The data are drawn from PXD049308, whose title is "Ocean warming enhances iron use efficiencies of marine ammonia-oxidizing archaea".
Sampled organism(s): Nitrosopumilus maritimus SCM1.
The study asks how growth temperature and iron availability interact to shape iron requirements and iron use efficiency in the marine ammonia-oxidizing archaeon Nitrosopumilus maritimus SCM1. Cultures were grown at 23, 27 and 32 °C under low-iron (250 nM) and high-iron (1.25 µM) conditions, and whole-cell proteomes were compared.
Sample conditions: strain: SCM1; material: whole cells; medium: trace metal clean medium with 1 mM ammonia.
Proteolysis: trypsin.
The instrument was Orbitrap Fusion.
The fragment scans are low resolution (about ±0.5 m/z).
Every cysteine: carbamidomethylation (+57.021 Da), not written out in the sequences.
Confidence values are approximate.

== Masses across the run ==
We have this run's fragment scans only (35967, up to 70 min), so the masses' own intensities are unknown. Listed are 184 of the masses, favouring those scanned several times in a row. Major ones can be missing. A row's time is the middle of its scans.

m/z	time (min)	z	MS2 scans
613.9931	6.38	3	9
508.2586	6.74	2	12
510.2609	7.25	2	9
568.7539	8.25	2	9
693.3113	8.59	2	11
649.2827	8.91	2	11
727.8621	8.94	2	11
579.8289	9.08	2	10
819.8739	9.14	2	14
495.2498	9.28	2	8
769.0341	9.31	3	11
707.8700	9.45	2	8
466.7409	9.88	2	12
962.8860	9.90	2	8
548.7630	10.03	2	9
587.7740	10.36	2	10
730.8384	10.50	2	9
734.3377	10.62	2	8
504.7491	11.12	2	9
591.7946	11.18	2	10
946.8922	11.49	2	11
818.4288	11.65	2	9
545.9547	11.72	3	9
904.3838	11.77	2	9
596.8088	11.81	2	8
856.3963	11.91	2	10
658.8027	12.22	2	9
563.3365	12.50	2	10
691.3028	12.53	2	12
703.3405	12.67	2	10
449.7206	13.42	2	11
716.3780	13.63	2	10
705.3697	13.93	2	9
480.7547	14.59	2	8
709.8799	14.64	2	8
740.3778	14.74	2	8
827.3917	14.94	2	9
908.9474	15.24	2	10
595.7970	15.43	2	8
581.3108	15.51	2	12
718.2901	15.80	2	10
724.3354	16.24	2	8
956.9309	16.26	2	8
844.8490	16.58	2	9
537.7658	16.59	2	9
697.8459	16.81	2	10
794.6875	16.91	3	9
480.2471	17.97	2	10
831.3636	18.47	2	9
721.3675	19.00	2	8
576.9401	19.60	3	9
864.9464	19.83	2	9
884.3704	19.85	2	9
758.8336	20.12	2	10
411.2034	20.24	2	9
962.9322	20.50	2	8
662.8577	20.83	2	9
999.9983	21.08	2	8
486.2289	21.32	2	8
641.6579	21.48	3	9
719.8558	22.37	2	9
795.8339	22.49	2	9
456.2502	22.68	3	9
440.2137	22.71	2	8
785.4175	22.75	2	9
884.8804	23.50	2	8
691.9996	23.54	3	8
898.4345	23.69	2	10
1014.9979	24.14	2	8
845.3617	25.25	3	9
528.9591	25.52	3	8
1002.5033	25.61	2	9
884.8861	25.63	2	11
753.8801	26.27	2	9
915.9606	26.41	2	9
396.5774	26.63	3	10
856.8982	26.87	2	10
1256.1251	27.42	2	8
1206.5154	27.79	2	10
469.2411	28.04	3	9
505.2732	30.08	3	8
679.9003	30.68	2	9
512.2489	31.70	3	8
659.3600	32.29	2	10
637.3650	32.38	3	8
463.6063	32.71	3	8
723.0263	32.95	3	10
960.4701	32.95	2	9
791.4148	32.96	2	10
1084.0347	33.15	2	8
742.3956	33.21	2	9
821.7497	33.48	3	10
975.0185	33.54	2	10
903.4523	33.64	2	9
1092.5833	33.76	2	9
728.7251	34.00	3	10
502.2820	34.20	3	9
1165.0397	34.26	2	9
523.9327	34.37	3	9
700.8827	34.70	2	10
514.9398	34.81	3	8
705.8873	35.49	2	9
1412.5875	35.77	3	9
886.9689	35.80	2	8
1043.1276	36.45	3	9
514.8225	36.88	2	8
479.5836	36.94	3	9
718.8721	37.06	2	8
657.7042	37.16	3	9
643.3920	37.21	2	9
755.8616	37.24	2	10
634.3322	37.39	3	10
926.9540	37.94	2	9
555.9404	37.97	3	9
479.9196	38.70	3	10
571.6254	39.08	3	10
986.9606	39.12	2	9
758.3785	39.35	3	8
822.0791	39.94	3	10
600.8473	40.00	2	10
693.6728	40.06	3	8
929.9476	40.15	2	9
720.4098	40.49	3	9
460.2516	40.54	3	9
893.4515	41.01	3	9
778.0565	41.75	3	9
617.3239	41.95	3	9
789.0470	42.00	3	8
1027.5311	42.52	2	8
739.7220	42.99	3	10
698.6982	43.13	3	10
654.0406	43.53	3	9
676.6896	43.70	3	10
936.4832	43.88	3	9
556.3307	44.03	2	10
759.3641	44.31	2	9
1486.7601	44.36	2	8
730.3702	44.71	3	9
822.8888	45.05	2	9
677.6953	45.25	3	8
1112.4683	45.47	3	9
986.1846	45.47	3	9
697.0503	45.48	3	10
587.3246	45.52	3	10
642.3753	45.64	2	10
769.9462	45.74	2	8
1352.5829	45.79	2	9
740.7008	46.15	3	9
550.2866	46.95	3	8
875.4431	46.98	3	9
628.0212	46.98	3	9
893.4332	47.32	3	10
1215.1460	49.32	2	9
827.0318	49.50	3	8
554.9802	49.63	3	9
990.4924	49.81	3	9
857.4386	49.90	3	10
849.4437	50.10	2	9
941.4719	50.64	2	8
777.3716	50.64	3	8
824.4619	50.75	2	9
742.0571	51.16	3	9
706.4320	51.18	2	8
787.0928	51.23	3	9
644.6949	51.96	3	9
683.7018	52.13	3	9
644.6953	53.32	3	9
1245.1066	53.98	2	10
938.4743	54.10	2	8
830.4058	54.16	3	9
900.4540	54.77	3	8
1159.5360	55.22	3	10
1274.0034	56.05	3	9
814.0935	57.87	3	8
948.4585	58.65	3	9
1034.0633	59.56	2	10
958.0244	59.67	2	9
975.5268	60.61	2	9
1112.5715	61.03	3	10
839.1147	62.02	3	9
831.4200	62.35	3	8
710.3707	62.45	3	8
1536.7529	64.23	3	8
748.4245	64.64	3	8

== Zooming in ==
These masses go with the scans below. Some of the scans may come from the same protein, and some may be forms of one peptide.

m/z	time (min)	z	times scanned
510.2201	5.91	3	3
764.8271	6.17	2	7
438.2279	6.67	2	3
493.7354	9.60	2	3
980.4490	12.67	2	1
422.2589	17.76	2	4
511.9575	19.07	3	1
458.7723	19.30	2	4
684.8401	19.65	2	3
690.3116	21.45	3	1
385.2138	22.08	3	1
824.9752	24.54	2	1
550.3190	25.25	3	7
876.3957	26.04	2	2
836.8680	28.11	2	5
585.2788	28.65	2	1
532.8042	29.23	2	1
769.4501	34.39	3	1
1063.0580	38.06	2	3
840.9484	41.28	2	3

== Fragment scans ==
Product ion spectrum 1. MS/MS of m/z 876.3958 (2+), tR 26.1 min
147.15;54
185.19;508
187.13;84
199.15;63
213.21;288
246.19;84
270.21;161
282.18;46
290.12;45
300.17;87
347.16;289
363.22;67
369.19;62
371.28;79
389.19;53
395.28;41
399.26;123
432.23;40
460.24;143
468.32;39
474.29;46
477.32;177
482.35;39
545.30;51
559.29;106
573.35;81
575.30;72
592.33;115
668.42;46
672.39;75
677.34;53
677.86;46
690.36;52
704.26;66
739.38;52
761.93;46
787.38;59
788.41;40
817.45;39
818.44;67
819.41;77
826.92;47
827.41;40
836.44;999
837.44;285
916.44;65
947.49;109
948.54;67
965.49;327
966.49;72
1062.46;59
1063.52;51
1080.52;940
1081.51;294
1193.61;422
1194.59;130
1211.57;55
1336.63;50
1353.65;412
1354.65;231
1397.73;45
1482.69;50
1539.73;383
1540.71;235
Possible sequences:
* VLGECIDEPFDNSEK | secure, 99%
Peak assignments: 147.15: y1 +K, 363.22: y3 +SE, 477.32: y4 +N, 592.33: y5 +D, 739.38: y6 +F, 836.44: y7 +P, 965.49: y8 +E, 1080.52: y9 +D, 1193.61: y10 +I, 1353.65: y11 +C, 677.34: y11^2+, 1482.69: y12 +E, 1539.73: y13 +G, 826.92: y14^2+ +L, 213.21: b2 +VL, 270.21: b3 +G, 399.26: b4 +E, 559.29: b5 +C, 672.39: b6 +I, 787.38: b7 +D, 916.44: b8 +E, 460.24: y4-NH3, 575.30: y5-NH3, 818.44: y7-H2O, 819.41: y7-NH3, 947.49: y8-H2O, 474.29: y8-H2O^2+, 1062.46: y9-H2O, 1336.63: y11-NH3, 668.42: y11-H2O^2+, 185.19: a2, 371.28: a4, 837.44: y7 13C, 966.49: y8 13C, 1081.51: y9 13C, 1194.59: y10 13C, 1354.65: y11 13C, 1540.71: y13 13C

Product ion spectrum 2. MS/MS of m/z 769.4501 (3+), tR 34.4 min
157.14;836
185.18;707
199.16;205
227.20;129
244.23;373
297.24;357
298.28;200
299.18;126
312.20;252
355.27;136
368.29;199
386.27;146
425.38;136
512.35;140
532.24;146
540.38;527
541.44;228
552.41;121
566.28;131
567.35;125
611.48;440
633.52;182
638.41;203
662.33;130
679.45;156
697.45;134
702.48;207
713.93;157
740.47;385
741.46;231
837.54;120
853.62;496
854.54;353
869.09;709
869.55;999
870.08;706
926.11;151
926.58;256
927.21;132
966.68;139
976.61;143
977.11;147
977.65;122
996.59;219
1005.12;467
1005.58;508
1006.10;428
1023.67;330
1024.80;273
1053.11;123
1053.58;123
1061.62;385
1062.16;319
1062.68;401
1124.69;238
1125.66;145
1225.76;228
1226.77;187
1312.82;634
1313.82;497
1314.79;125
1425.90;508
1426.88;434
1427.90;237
Possible sequences:
* ALIGTNPTIISTTGIIEAPAKPK | secure, 99%
Peak assignments: 244.23: y2 +PK, 540.38: y5 +PAK, 611.48: y6 +A, 740.47: y7 +E, 853.62: y8 +I, 966.68: y9 +I, 1023.67: y10 +G, 512.35: y10^2+, 1124.69: y11 +T, 1225.76: y12 +T, 1312.82: y13 +S, 1425.90: y14 +I, 869.09: y17^2+ +PTI, 926.11: y18^2+ +N, 1005.12: y20^2+ +GT, 1061.62: y21^2+ +I, 185.18: b2 +AL, 355.27: b4 +IG, 227.20: y2-NH3, 425.38: y4-H2O, 552.41: b6-H2O, 633.52: b13-H2O^2+, 157.14: a2, 976.61: y19^2+ or b10-H2O, 741.46: y7 13C, 1024.80: y10 13C, 1125.66: y11 13C, 1226.77: y12 13C, 1313.82: y13 13C, 1426.88: y14 13C

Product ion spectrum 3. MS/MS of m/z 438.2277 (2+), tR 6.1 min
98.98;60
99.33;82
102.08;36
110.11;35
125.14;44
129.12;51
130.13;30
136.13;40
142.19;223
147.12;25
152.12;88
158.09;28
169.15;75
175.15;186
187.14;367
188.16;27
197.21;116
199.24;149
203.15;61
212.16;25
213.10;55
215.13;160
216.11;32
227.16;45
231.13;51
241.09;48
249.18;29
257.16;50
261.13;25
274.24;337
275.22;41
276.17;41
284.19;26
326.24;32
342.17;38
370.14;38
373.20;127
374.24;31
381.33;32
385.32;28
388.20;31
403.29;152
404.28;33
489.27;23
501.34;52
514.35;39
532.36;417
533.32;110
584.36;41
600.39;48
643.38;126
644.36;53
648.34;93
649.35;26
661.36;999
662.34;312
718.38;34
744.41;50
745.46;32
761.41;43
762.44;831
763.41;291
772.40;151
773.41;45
Possible sequences:
* LTEEEVR | secure, 99%
Peak assignments: 175.15: y1 +R, 274.24: y2 +V, 403.29: y3 +E, 532.36: y4 +E, 661.36: y5 +E, 762.44: y6 +T, 215.13: b2 +LT, 158.09: y1-NH3, 257.16: y2-NH3, 385.32: y3-H2O, 514.35: y4-H2O, 643.38: y5-H2O, 744.41: y6-H2O, 197.21: b2-H2O, 326.24: b3-H2O, 584.36: b5-H2O, 187.14: a2, 404.28: y3 13C, 533.32: y4 13C, 662.34: y5 13C, 763.41: y6 13C

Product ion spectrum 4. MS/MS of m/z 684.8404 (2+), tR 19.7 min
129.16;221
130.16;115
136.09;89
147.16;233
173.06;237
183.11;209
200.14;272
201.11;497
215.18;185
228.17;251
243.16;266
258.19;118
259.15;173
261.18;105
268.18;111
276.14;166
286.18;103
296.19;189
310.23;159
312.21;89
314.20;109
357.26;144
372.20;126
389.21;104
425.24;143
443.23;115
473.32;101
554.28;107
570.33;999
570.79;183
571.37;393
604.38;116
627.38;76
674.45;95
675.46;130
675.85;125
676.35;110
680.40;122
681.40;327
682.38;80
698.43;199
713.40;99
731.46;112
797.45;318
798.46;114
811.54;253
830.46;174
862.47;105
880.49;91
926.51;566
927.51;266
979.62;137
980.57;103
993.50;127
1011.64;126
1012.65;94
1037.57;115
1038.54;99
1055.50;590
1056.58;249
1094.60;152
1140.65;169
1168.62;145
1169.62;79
Possible sequences:
* EALEEVQPYYK | secure, 99%
Peak assignments: 147.16: y1 +K, 310.23: y2 +Y, 473.32: y3 +Y, 570.33: y4 +P, 698.43: y5 +Q, 797.45: y6 +V, 926.51: y7 +E, 1055.50: y8 +E, 1168.62: y9 +L, 201.11: b2 +EA, 314.20: b3 +L, 443.23: b4 +E, 129.16: y1-H2O, 681.40: y5-NH3, 1037.57: y8-H2O, 183.11: b2-H2O, 296.19: b3-H2O, 425.24: b4-H2O, 554.28: b5-H2O, 173.06: a2, 286.18: a3, 675.85: precursor-H2O^2+, 136.09: imm Y, 682.38: y5-NH3 13C, 798.46: y6 13C, 927.51: y7 13C, 1056.58: y8 13C, 1169.62: y9 13C

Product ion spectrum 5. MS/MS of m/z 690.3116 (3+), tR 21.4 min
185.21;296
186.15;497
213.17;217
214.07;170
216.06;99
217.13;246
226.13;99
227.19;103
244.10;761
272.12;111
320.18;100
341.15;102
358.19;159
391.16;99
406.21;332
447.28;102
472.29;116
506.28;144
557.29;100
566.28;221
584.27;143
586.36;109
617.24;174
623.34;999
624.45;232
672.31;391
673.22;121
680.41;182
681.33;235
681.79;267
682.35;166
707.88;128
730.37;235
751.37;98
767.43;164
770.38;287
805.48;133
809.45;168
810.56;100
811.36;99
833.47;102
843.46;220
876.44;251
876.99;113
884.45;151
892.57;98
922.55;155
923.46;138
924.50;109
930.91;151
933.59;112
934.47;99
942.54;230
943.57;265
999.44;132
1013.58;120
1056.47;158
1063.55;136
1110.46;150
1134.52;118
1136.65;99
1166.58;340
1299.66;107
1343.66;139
Possible sequences:
* YDNSHILVAGDNFGCGSSR | secure, 99%
Peak assignments: 406.21: y4, 566.28: y5 +C, 623.34: y6 +G, 770.38: y7 +F, 884.45: y8 +N, 999.44: y9 +D, 1056.47: y10 +G, 617.24: b5, 730.37: b6 +I, 843.46: b7 +L, 942.54: b8 +V, 1013.58: b9 +A, 1299.66: b12 +GDN, 244.10: y2-H2O, 1110.46: y11-NH3, 624.45: y6 13C

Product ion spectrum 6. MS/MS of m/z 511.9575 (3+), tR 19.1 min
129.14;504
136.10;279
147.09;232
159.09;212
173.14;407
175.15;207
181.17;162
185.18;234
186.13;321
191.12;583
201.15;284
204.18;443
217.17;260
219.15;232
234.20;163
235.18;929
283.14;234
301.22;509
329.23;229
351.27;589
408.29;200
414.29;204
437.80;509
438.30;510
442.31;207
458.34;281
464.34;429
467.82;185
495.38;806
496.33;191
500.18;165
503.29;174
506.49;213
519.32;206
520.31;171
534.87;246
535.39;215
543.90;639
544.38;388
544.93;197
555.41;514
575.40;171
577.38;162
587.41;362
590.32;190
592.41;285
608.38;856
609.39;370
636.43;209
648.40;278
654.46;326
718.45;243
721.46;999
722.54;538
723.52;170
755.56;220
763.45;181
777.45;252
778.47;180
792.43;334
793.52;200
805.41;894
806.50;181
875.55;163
Possible sequences:
* DFGKPPHTVIIPGR | secure, 99%
Peak assignments: 175.15: y1 +R, 329.23: y3 +PG, 442.31: y4 +I, 555.41: y5 +I, 654.46: y6 +V, 755.56: y7 +T, 495.38: y9^2+ +PH, 543.90: y10^2+ +P, 235.18: a2, 636.43: y12^2+ or y6-H2O

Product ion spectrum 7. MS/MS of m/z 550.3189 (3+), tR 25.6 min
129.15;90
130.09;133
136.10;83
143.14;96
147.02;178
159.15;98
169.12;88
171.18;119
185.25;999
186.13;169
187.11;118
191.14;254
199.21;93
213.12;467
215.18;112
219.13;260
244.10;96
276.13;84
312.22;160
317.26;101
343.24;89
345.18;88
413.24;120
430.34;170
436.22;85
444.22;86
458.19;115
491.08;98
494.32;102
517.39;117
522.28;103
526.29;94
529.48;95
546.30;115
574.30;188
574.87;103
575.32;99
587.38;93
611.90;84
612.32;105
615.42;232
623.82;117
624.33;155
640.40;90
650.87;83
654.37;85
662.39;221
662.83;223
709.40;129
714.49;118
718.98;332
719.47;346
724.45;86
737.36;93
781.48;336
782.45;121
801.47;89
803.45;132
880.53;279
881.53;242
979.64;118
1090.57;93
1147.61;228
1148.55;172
Possible sequences:
* IVITDQVVGHVNNLK | secure, 99%
Peak assignments: 147.02: y1 +K, 587.38: y5, 724.45: y6 +H, 781.48: y7 +G, 880.53: y8 +V, 979.64: y9 +V, 612.32: y11^2+ +DQ, 662.83: y12^2+ +T, 718.98: y13^2+ +I, 213.12: b2 +IV, 129.15: y1-H2O, 130.09: y1-NH3, 185.25: a2, 782.45: y7 13C

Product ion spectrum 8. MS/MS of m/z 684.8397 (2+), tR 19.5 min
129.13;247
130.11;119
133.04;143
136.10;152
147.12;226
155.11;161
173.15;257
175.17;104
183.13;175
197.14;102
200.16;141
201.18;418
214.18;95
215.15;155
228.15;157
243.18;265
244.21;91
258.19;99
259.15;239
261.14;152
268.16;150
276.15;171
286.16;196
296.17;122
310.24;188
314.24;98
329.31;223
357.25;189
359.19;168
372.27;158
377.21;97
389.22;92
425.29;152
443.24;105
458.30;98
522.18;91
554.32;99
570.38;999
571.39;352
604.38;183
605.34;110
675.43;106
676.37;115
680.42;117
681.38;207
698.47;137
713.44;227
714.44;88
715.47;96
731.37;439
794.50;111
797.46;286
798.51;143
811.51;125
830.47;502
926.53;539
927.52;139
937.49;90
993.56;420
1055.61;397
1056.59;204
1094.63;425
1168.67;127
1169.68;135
The same precursor as scan 4 and at about the same time. Shared peaks include that scan's y1, y2, y4, y5, y6, y7, y8 and y9.
Possible sequences:
* EALEEVQPYYK | secure, 99%
Peak assignments: 147.12: y1 +K, 310.24: y2 +Y, 570.38: y4 +PY, 698.47: y5 +Q, 797.46: y6 +V, 926.53: y7 +E, 1055.61: y8 +E, 1168.67: y9 +L, 201.18: b2 +EA, 314.24: b3 +L, 443.24: b4 +E, 129.13: y1-H2O, 681.38: y5-NH3, 183.13: b2-H2O, 296.17: b3-H2O, 425.29: b4-H2O, 554.32: b5-H2O, 173.15: a2, 286.16: a3, 136.10: imm Y, 571.39: y4 13C, 798.51: y6 13C, 927.52: y7 13C, 1056.59: y8 13C

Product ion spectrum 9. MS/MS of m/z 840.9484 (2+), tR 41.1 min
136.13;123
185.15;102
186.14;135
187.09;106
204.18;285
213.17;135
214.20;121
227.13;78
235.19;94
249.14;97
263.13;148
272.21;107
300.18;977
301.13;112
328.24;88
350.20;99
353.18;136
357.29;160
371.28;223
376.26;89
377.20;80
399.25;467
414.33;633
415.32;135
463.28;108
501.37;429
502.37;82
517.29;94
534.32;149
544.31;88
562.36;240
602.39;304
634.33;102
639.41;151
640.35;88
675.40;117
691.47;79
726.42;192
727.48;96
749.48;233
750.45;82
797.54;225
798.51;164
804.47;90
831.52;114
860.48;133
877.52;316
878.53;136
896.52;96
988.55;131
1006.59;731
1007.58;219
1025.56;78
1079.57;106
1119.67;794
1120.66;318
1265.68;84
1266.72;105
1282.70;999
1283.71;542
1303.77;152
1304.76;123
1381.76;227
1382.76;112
Possible sequences:
* ADIVYLEQFTSPIGK | secure, 99%
Peak assignments: 204.18: y2 +GK, 414.33: y4 +PI, 501.37: y5 +S, 602.39: y6 +T, 749.48: y7 +F, 877.52: y8 +Q, 1006.59: y9 +E, 1119.67: y10 +L, 1282.70: y11 +Y, 1381.76: y12 +V, 691.47: y12^2+, 187.09: b2 +AD, 300.18: b3 +I, 399.25: b4 +V, 562.36: b5 +Y, 675.40: b6 +L, 804.47: b7 +E, 1079.57: b9 +QF, 186.14: y2-H2O, 860.48: y8-NH3, 988.55: y9-H2O, 1265.68: y11-NH3, 544.31: b5-H2O, 272.21: a3, 371.28: a4, 534.32: a5, 136.13: imm Y, 415.32: y4 13C, 502.37: y5 13C, 750.45: y7 13C, 878.53: y8 13C, 1007.58: y9 13C, 1120.66: y10 13C, 1283.71: y11 13C, 1382.76: y12 13C

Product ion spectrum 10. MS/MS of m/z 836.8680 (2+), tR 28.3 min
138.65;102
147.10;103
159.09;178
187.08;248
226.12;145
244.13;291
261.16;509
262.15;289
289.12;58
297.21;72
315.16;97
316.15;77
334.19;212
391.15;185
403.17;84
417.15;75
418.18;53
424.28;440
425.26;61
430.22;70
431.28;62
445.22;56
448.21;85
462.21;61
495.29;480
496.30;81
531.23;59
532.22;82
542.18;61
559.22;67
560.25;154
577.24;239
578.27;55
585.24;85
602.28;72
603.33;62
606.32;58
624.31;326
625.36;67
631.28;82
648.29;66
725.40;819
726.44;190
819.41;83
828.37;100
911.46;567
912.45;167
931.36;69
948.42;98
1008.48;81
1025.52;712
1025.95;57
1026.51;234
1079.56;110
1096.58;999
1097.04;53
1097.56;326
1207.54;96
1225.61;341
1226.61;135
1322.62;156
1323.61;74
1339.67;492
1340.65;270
Possible sequences:
* DAFNEANWTEAYNK | secure, 99%
Peak assignments: 147.10: y1 +K, 261.16: y2 +N, 424.28: y3 +Y, 495.29: y4 +A, 624.31: y5 +E, 725.40: y6 +T, 911.46: y7 +W, 1025.52: y8 +N, 1096.58: y9 +A, 1225.61: y10 +E, 1339.67: y11 +N, 187.08: b2 +DA, 334.19: b3 +F, 448.21: b4 +N, 577.24: b5 +E, 648.29: b6 +A, 948.42: b8 +NW, 244.13: y2-NH3, 606.32: y5-H2O, 1008.48: y8-NH3, 1079.56: y9-NH3, 1207.54: y10-H2O, 1322.62: y11-NH3, 430.22: b4-H2O, 559.22: b5-H2O, 560.25: b5-NH3, 631.28: b6-NH3, 931.36: b8-NH3, 425.26: y3 13C, 496.30: y4 13C, 578.27: b5 13C, 625.36: y5 13C, 726.44: y6 13C, 912.45: y7 13C, 1226.61: y10 13C, 1323.61: y11-NH3 13C, 1340.65: y11 13C

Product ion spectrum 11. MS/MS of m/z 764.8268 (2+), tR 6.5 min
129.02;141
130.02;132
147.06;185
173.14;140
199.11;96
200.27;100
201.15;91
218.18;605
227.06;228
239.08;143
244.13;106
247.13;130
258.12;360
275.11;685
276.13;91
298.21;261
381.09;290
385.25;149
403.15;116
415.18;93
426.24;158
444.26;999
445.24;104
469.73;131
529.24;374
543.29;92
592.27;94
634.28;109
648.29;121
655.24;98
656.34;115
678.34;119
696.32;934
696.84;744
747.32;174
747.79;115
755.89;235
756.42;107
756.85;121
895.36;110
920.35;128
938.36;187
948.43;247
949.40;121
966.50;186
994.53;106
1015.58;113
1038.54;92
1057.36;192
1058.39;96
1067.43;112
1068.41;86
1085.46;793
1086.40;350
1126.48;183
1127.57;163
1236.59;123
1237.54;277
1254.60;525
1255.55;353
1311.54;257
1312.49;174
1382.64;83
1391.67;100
Possible sequences:
* HHQCASCGFPEAK | secure, 99%
Peak assignments: 147.06: y1 +K, 218.18: y2 +A, 444.26: y4 +PE, 648.29: y6 +GF, 895.36: y8 +SC, 966.50: y9 +A, 1126.48: y10 +C, 1254.60: y11 +Q, 1391.67: y12 +H, 696.32: y12^2+, 275.11: b2 +HH, 403.15: b3 +Q, 634.28: b5 +CA, 938.36: b8 +SCG, 469.73: b8^2+, 1085.46: b9 +F, 543.29: b9^2+, 1311.54: b11 +PE, 656.34: b11^2+, 1382.64: b12 +A, 200.27: y2-H2O, 426.24: y4-H2O, 948.43: y9-H2O, 1237.54: y11-NH3, 385.25: b3-H2O, 920.35: b8-H2O, 1067.43: b9-H2O, 247.13: a2, 755.89: precursor-H2O^2+, 445.24: y4 13C, 1086.40: b9 13C, 1127.57: y10 13C, 1255.55: y11 13C, 1312.49: b11 13C

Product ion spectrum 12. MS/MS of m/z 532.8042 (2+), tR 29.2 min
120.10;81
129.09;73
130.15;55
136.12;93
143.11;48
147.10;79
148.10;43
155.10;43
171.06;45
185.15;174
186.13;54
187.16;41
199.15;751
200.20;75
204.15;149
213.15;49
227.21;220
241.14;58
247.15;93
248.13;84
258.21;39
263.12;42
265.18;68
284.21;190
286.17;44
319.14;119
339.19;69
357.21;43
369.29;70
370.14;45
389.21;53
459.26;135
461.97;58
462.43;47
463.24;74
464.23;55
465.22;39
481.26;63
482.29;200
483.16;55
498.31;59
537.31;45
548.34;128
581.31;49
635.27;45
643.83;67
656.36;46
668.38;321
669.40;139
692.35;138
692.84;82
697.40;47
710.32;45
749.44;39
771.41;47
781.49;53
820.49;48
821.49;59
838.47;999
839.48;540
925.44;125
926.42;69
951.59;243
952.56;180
Possible sequences:
* ILGLSVYDGK | secure, 99%
Peak assignments: 147.10: y1 +K, 204.15: y2 +G, 319.14: y3 +D, 482.29: y4 +Y, 581.31: y5 +V, 668.38: y6 +S, 781.49: y7 +L, 838.47: y8 +G, 951.59: y9 +L, 227.21: b2 +IL, 284.21: b3 +G, 129.09: y1-H2O, 820.49: y8-H2O, 821.49: y8-NH3, 199.15: a2, 369.29: a4, 136.12: imm Y, 483.16: y4 13C, 669.40: y6 13C, 839.48: y8 13C, 952.56: y9 13C

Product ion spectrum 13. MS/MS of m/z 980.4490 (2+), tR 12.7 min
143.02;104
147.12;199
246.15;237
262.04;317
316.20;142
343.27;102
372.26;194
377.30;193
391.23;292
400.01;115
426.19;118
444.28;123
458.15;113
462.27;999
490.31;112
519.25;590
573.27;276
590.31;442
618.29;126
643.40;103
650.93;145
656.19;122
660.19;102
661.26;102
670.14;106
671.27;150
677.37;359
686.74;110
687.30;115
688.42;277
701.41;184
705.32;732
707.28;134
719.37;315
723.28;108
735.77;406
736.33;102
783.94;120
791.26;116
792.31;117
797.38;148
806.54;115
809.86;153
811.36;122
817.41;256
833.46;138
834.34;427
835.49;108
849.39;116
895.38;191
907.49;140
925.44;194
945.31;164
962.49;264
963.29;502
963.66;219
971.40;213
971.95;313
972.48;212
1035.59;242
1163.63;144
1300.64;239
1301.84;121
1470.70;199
Possible sequences:
* M(+15.99)TFYEYFKEM(+15.99)ADPKK | uncertain, 50%
* another sequence or form | uncertain, 50%
Peak assignments: 147.12: y1 +K, 372.26: y3 +PK, 705.32: y6 +M(+15.99)AD, 834.34: y7 +E, 962.49: y8 +K, 701.41: y11^2+ +EYF, 687.30: y6-H2O, 817.41: y7-NH3, 660.19: a5, 688.42: y6-NH3 or b5, 971.40: precursor-H2O^2+, 835.49: y7 13C

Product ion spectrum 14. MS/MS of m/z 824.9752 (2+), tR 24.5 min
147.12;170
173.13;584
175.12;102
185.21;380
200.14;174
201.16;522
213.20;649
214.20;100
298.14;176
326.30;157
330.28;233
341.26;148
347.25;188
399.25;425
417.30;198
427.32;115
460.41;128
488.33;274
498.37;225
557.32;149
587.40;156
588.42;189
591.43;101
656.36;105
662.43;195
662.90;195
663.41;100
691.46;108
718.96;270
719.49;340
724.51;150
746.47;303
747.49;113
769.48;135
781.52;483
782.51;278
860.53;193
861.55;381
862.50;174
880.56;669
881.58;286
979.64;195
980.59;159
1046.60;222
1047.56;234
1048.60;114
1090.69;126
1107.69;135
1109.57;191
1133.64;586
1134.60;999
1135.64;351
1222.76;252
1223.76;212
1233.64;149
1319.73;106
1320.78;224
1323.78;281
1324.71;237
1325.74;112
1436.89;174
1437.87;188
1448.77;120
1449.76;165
The same neutral mass as scan 7, at another charge. Recurring here: scan 7's y1, y5, y6, y7, y8, y9, y12^2+ and y13^2+.
Possible sequences:
* IVITDQVVGHVNNLK | secure, 99%
Peak assignments: 147.12: y1 +K, 488.33: y4 +NNL, 587.40: y5 +V, 724.51: y6 +H, 781.52: y7 +G, 880.56: y8 +V, 979.64: y9 +V, 1107.69: y10 +Q, 1222.76: y11 +D, 1323.78: y12 +T, 662.43: y12^2+, 1436.89: y13 +I, 718.96: y13^2+, 213.20: b2 +IV, 326.30: b3 +I, 427.32: b4 +T, 769.48: b7 +DQV, 1090.69: y10-NH3, 185.21: a2, 782.51: y7 13C, 881.58: y8 13C, 1223.76: y11 13C, 1324.71: y12 13C, 1437.87: y13 13C

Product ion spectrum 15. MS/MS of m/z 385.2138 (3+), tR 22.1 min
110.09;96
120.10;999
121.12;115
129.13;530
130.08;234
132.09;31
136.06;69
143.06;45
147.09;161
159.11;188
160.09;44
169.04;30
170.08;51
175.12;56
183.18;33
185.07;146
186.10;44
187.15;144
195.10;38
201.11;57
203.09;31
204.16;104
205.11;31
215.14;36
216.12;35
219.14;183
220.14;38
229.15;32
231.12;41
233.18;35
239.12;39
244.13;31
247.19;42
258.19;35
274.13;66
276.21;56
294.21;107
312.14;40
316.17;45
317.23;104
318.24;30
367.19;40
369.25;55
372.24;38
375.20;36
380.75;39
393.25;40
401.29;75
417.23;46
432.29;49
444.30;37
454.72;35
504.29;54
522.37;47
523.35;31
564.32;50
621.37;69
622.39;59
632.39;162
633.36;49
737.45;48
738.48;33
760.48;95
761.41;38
Possible sequences:
* FVFKAEDLGK | secure, 99%
Peak assignments: 147.09: y1 +K, 204.16: y2 +G, 317.23: y3 +L, 159.11: y3^2+, 432.29: y4 +D, 632.39: y6 +AE, 760.48: y7 +K, 380.75: y7^2+, 247.19: b2 +FV, 522.37: b4 +FK, 129.13: y1-H2O, 187.15: y2-NH3, 229.15: b2-H2O, 219.14: a2, 120.10: imm F, 633.36: y6 13C, 761.41: y7 13C

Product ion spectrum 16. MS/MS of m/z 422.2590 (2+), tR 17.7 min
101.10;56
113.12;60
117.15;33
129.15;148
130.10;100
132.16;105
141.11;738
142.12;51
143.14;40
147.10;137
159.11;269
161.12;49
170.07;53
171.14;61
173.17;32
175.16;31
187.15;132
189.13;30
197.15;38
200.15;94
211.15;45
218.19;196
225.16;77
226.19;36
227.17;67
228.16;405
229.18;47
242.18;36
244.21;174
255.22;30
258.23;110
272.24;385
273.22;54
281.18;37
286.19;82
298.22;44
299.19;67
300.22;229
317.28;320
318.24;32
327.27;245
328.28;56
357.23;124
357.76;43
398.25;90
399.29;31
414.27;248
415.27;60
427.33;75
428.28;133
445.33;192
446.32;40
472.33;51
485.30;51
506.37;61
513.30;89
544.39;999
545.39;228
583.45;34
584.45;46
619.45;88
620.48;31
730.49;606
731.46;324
Possible sequences:
* IWVQVAK | secure, 99%
Peak assignments: 147.10: y1 +K, 218.19: y2 +A, 317.28: y3 +V, 445.33: y4 +Q, 544.39: y5 +V, 730.49: y6 +W, 300.22: b2 +IW, 399.29: b3 +V, 129.15: y1-H2O, 200.15: y2-H2O, 427.33: y4-H2O, 428.28: y4-NH3, 272.24: a2, 159.11: imm W, 446.32: y4 13C, 545.39: y5 13C, 731.46: y6 13C

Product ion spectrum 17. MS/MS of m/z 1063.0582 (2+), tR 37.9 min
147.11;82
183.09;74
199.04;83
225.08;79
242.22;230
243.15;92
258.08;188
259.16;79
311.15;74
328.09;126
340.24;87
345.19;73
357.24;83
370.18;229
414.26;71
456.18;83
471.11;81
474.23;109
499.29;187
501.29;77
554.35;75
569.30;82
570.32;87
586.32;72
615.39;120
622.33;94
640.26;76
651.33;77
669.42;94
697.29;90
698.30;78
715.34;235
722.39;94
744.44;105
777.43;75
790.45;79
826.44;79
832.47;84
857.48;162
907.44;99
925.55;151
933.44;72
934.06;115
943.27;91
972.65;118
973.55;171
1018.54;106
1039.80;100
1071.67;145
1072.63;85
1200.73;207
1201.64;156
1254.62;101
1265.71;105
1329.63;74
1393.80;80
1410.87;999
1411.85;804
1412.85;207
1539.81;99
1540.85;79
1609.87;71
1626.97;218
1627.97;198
Possible sequences:
* LQQESEPIEVDLENQIIK | secure, 99%
Peak assignments: 147.11: y1 +K, 501.29: y4 +QII, 615.39: y5 +N, 744.44: y6 +E, 857.48: y7 +L, 972.65: y8 +D, 1071.67: y9 +V, 1200.73: y10 +E, 1410.87: y12 +PI, 1539.81: y13 +E, 1626.97: y14 +S, 242.22: b2 +LQ, 370.18: b3 +Q, 499.29: b4 +E, 586.32: b5 +S, 715.34: b6 +E, 925.55: b8 +PI, 1393.80: y12-NH3, 1609.87: y14-NH3, 225.08: b2-NH3, 569.30: b5-NH3, 697.29: b6-H2O, 907.44: b8-H2O, 1072.63: y9 13C, 1201.64: y10 13C, 1411.85: y12 13C, 1540.85: y13 13C, 1627.97: y14 13C

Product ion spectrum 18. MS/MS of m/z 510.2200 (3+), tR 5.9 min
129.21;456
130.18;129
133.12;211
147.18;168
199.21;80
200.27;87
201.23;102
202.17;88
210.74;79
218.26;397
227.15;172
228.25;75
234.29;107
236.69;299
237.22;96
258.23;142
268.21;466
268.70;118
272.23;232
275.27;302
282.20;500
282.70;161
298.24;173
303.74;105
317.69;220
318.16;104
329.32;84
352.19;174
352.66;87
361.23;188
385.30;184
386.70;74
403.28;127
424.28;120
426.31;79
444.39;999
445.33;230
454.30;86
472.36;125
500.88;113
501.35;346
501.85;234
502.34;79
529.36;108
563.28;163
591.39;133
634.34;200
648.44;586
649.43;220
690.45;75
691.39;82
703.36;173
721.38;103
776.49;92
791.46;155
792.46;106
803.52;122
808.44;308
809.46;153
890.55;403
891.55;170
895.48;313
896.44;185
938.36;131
The same neutral mass as scan 11, at another charge. Shared peaks include that scan's b3, b5, b8, y1, y2, y4, y6 and y8.
Possible sequences:
* HHQCASCGFPEAK | secure, 99%
Peak assignments: 147.18: y1 +K, 218.26: y2 +A, 444.39: y4 +PE, 591.39: y5 +F, 648.44: y6 +G, 808.44: y7 +C, 895.48: y8 +S, 275.27: b2 +HH, 403.28: b3 +Q, 563.28: b4 +C, 282.20: b4^2+, 634.34: b5 +A, 317.69: b5^2+, 721.38: b6 +S, 361.23: b6^2+, 938.36: b8 +CG, 129.21: y1-H2O, 200.27: y2-H2O, 201.23: y2-NH3, 426.31: y4-H2O, 791.46: y7-NH3, 385.30: b3-H2O, 703.36: b6-H2O, 352.19: b6-H2O^2+, 445.33: y4 13C, 649.43: y6 13C, 809.46: y7 13C, 896.44: y8 13C

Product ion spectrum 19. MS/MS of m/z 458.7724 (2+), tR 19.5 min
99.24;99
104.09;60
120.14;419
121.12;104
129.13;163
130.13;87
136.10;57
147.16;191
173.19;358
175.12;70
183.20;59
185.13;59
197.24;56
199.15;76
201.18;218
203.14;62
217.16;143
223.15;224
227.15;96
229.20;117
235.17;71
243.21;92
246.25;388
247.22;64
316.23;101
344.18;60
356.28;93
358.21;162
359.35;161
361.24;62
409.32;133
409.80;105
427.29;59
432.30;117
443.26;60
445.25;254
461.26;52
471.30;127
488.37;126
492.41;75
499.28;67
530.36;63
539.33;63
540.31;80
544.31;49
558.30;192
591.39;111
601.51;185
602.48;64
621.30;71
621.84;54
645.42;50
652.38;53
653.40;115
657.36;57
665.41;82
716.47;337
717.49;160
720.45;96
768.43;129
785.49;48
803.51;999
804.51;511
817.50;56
Possible sequences:
* ISDIELVK | secure, 99%
Peak assignments: 147.16: y1 +K, 246.25: y2 +V, 359.35: y3 +L, 488.37: y4 +E, 601.51: y5 +I, 716.47: y6 +D, 803.51: y7 +S, 201.18: b2 +IS, 316.23: b3 +D, 558.30: b5 +IE, 129.13: y1-H2O, 229.20: y2-NH3, 471.30: y4-NH3, 785.49: y7-H2O, 183.20: b2-H2O, 540.31: b5-H2O, 653.40: b6-H2O, 173.19: a2, 530.36: a5, 602.48: y5 13C, 717.49: y6 13C, 804.51: y7 13C

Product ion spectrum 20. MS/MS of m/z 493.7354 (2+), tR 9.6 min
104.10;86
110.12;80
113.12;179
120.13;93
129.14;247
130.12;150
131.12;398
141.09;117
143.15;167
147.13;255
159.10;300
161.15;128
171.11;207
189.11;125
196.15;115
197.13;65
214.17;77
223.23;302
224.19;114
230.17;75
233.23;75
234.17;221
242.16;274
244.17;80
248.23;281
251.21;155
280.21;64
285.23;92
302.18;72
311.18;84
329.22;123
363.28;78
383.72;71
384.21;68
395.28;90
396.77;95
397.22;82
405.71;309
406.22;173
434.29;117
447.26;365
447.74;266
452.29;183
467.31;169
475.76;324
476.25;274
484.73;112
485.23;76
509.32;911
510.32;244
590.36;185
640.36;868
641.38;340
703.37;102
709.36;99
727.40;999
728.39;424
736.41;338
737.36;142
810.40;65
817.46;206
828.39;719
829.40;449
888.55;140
Possible sequences:
* GTTSMGGFTK | secure, 99%
Peak assignments: 147.13: y1 +K, 248.23: y2 +T, 395.28: y3 +F, 452.29: y4 +G, 509.32: y5 +G, 640.36: y6 +M, 727.40: y7 +S, 828.39: y8 +T, 159.10: b2 +GT, 129.14: y1-H2O, 230.17: y2-H2O, 434.29: y4-H2O, 709.36: y7-H2O, 810.40: y8-H2O, 141.09: b2-H2O, 242.16: b3-H2O, 329.22: b4-H2O, 131.12: a2, 484.73: precursor-H2O^2+, 104.10: imm M, 120.13: imm F, 510.32: y5 13C, 641.38: y6 13C, 728.39: y7 13C, 829.40: y8 13C

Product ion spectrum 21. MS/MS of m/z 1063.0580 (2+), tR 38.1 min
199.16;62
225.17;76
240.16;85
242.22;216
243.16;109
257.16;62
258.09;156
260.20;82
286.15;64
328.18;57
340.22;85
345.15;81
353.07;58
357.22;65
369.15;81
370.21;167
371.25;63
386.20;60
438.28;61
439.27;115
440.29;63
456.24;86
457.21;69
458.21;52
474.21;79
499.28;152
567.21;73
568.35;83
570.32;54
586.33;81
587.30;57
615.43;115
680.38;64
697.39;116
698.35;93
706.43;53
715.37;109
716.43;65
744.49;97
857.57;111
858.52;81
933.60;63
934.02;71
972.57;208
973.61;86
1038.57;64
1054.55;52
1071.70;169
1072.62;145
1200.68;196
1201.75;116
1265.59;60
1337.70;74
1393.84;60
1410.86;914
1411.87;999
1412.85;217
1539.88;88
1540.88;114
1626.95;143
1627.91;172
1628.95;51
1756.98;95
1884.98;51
The same precursor as scan 17 and at about the same time. Shared peaks include scan 17's y6, y7, y8, y9, y10, y12, y13 and y14.
Possible sequences:
* LQQESEPIEVDLENQIIK | secure, 99%
Peak assignments: 260.20: y2 +IK, 615.43: y5 +NQI, 744.49: y6 +E, 857.57: y7 +L, 972.57: y8 +D, 1071.70: y9 +V, 1200.68: y10 +E, 1410.86: y12 +PI, 1539.88: y13 +E, 1626.95: y14 +S, 242.22: b2 +LQ, 370.21: b3 +Q, 499.28: b4 +E, 586.33: b5 +S, 715.37: b6 +E, 1393.84: y12-NH3, 225.17: b2-NH3, 568.35: b5-H2O, 697.39: b6-H2O, 716.43: b6 13C, 973.61: y8 13C, 1072.62: y9 13C, 1201.75: y10 13C, 1411.87: y12 13C, 1627.91: y14 13C

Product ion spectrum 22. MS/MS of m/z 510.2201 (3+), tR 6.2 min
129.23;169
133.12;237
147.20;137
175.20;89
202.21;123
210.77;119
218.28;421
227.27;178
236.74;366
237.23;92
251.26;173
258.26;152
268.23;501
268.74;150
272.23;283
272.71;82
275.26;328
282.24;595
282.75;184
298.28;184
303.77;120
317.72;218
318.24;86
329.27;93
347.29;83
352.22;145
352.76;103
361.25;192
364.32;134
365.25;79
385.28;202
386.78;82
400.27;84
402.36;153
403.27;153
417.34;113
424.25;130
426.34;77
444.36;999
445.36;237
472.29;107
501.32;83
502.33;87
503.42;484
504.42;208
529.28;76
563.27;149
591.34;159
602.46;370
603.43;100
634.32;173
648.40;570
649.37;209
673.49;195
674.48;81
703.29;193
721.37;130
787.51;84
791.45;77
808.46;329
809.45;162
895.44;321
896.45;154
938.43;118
The same precursor as scan 18 and at about the same time. The peaks in common include scan 18's b8, y1, y2, y4, y5, y6, y7 and y8.
Possible sequences:
* HHQCASCGFPEAK | secure, 99%
Peak assignments: 147.20: y1 +K, 218.28: y2 +A, 347.29: y3 +E, 444.36: y4 +P, 591.34: y5 +F, 648.40: y6 +G, 808.46: y7 +C, 895.44: y8 +S, 275.26: b2 +HH, 403.27: b3 +Q, 202.21: b3^2+, 563.27: b4 +C, 282.24: b4^2+, 634.32: b5 +A, 317.72: b5^2+, 721.37: b6 +S, 361.25: b6^2+, 938.43: b8 +CG, 129.23: y1-H2O, 329.27: y3-H2O, 426.34: y4-H2O, 791.45: y7-NH3, 385.28: b3-H2O, 352.22: b6-H2O^2+, 445.36: y4 13C, 649.37: y6 13C, 809.45: y7 13C, 896.45: y8 13C

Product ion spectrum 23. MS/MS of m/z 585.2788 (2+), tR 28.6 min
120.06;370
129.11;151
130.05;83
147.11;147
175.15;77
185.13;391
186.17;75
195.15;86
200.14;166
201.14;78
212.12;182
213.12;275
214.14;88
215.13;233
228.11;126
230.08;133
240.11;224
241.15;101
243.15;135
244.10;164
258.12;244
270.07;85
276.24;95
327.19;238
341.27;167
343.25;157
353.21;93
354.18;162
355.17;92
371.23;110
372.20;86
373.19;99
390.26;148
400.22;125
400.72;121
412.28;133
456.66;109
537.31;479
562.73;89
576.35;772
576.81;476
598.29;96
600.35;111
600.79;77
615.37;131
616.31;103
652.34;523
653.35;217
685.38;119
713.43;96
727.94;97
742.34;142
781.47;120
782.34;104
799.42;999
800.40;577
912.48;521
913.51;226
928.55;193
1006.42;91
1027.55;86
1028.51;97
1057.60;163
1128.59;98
Possible sequences:
* QELFDFNEK | secure, 99%
Peak assignments: 147.11: y1 +K, 276.24: y2 +E, 390.26: y3 +N, 537.31: y4 +F, 652.34: y5 +D, 799.42: y6 +F, 400.22: y6^2+, 912.48: y7 +L, 258.12: b2 +QE, 371.23: b3 +L, 129.11: y1-H2O, 373.19: y3-NH3, 240.11: b2-H2O, 353.21: b3-H2O, 354.18: b3-NH3, 615.37: b5-H2O, 1006.42: b8-NH3, 230.08: a2, 343.25: a3, 576.35: precursor-H2O^2+, 120.06: imm F, 653.35: y5 13C, 800.40: y6 13C, 913.51: y7 13C

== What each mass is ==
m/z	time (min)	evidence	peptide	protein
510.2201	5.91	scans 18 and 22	HHQCASCGFPEAK	rpl37e
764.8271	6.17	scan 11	HHQCASCGFPEAK	rpl37e
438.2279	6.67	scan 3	LTEEEVR	Uncharacterized protein (A9A3V4)
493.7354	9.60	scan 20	GTTSMGGFTK	rpl37e
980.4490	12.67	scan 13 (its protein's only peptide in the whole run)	M(+15.99)TFYEYFKEM(+15.99)ADPKK (only a guess)	Uncharacterized protein (A9A2N3), if the peptide is right (rests on one peptide)
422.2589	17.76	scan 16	IWVQVAK	Uncharacterized protein (A9A3V4)
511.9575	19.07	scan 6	DFGKPPHTVIIPGR	Diphthine synthase (A9A1L4)
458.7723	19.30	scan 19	ISDIELVK	Uncharacterized protein (A9A3V4)
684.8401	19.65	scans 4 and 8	EALEEVQPYYK	Diphthine synthase (A9A1L4)
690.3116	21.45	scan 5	YDNSHILVAGDNFGCGSSR	3-isopropylmalate dehydratase (A9A5C0)
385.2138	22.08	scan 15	FVFKAEDLGK	Uncharacterized protein (A9A3V4)
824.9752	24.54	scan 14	IVITDQVVGHVNNLK	Uncharacterized protein (A9A5M0)
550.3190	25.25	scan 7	IVITDQVVGHVNNLK	Uncharacterized protein (A9A5M0)
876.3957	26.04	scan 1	VLGECIDEPFDNSEK	Diphthine synthase (A9A1L4)
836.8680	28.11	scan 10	DAFNEANWTEAYNK	Uncharacterized protein (A9A3V4)
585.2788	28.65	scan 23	QELFDFNEK	Uncharacterized protein (A9A3V4)
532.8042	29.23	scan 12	ILGLSVYDGK	NUDIX hydrolase (A9A2T5)
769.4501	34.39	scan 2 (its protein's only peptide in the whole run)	ALIGTNPTIISTTGIIEAPAKPK	Uncharacterized protein (A9A484) (rests on one peptide)
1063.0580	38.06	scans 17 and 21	LQQESEPIEVDLENQIIK	3-isopropylmalate dehydratase (A9A5C0)
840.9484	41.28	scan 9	ADIVYLEQFTSPIGK	Diphthine synthase (A9A1L4)

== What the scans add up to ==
- Scans 1, 4, 6, 8 and 9: 4 peptides of Diphthine synthase (Nmar_1297, A9A1L4). These scans cover residues 26-40, 224-237, 248-262 and 280-290 of its 345 residues.
- Scans 3, 10, 15, 16, 19 and 23: 6 peptides of Uncharacterized protein (Nmar_1758, A9A3V4). These scans cover residues 6-13, 38-51, 103-109 and 117-142 of its 178 residues.
- Scans 5, 17 and 21: 2 peptides of 3-isopropylmalate dehydratase (Nmar_0423, A9A5C0). These scans cover residues 65-83 and 129-146 of its 194 residues.
- Scans 11, 18, 20 and 22: 2 peptides of Large ribosomal subunit protein eL37 (rpl37e, A9A2Y8). These scans cover residues 4-13 and 32-44 of its 55 residues.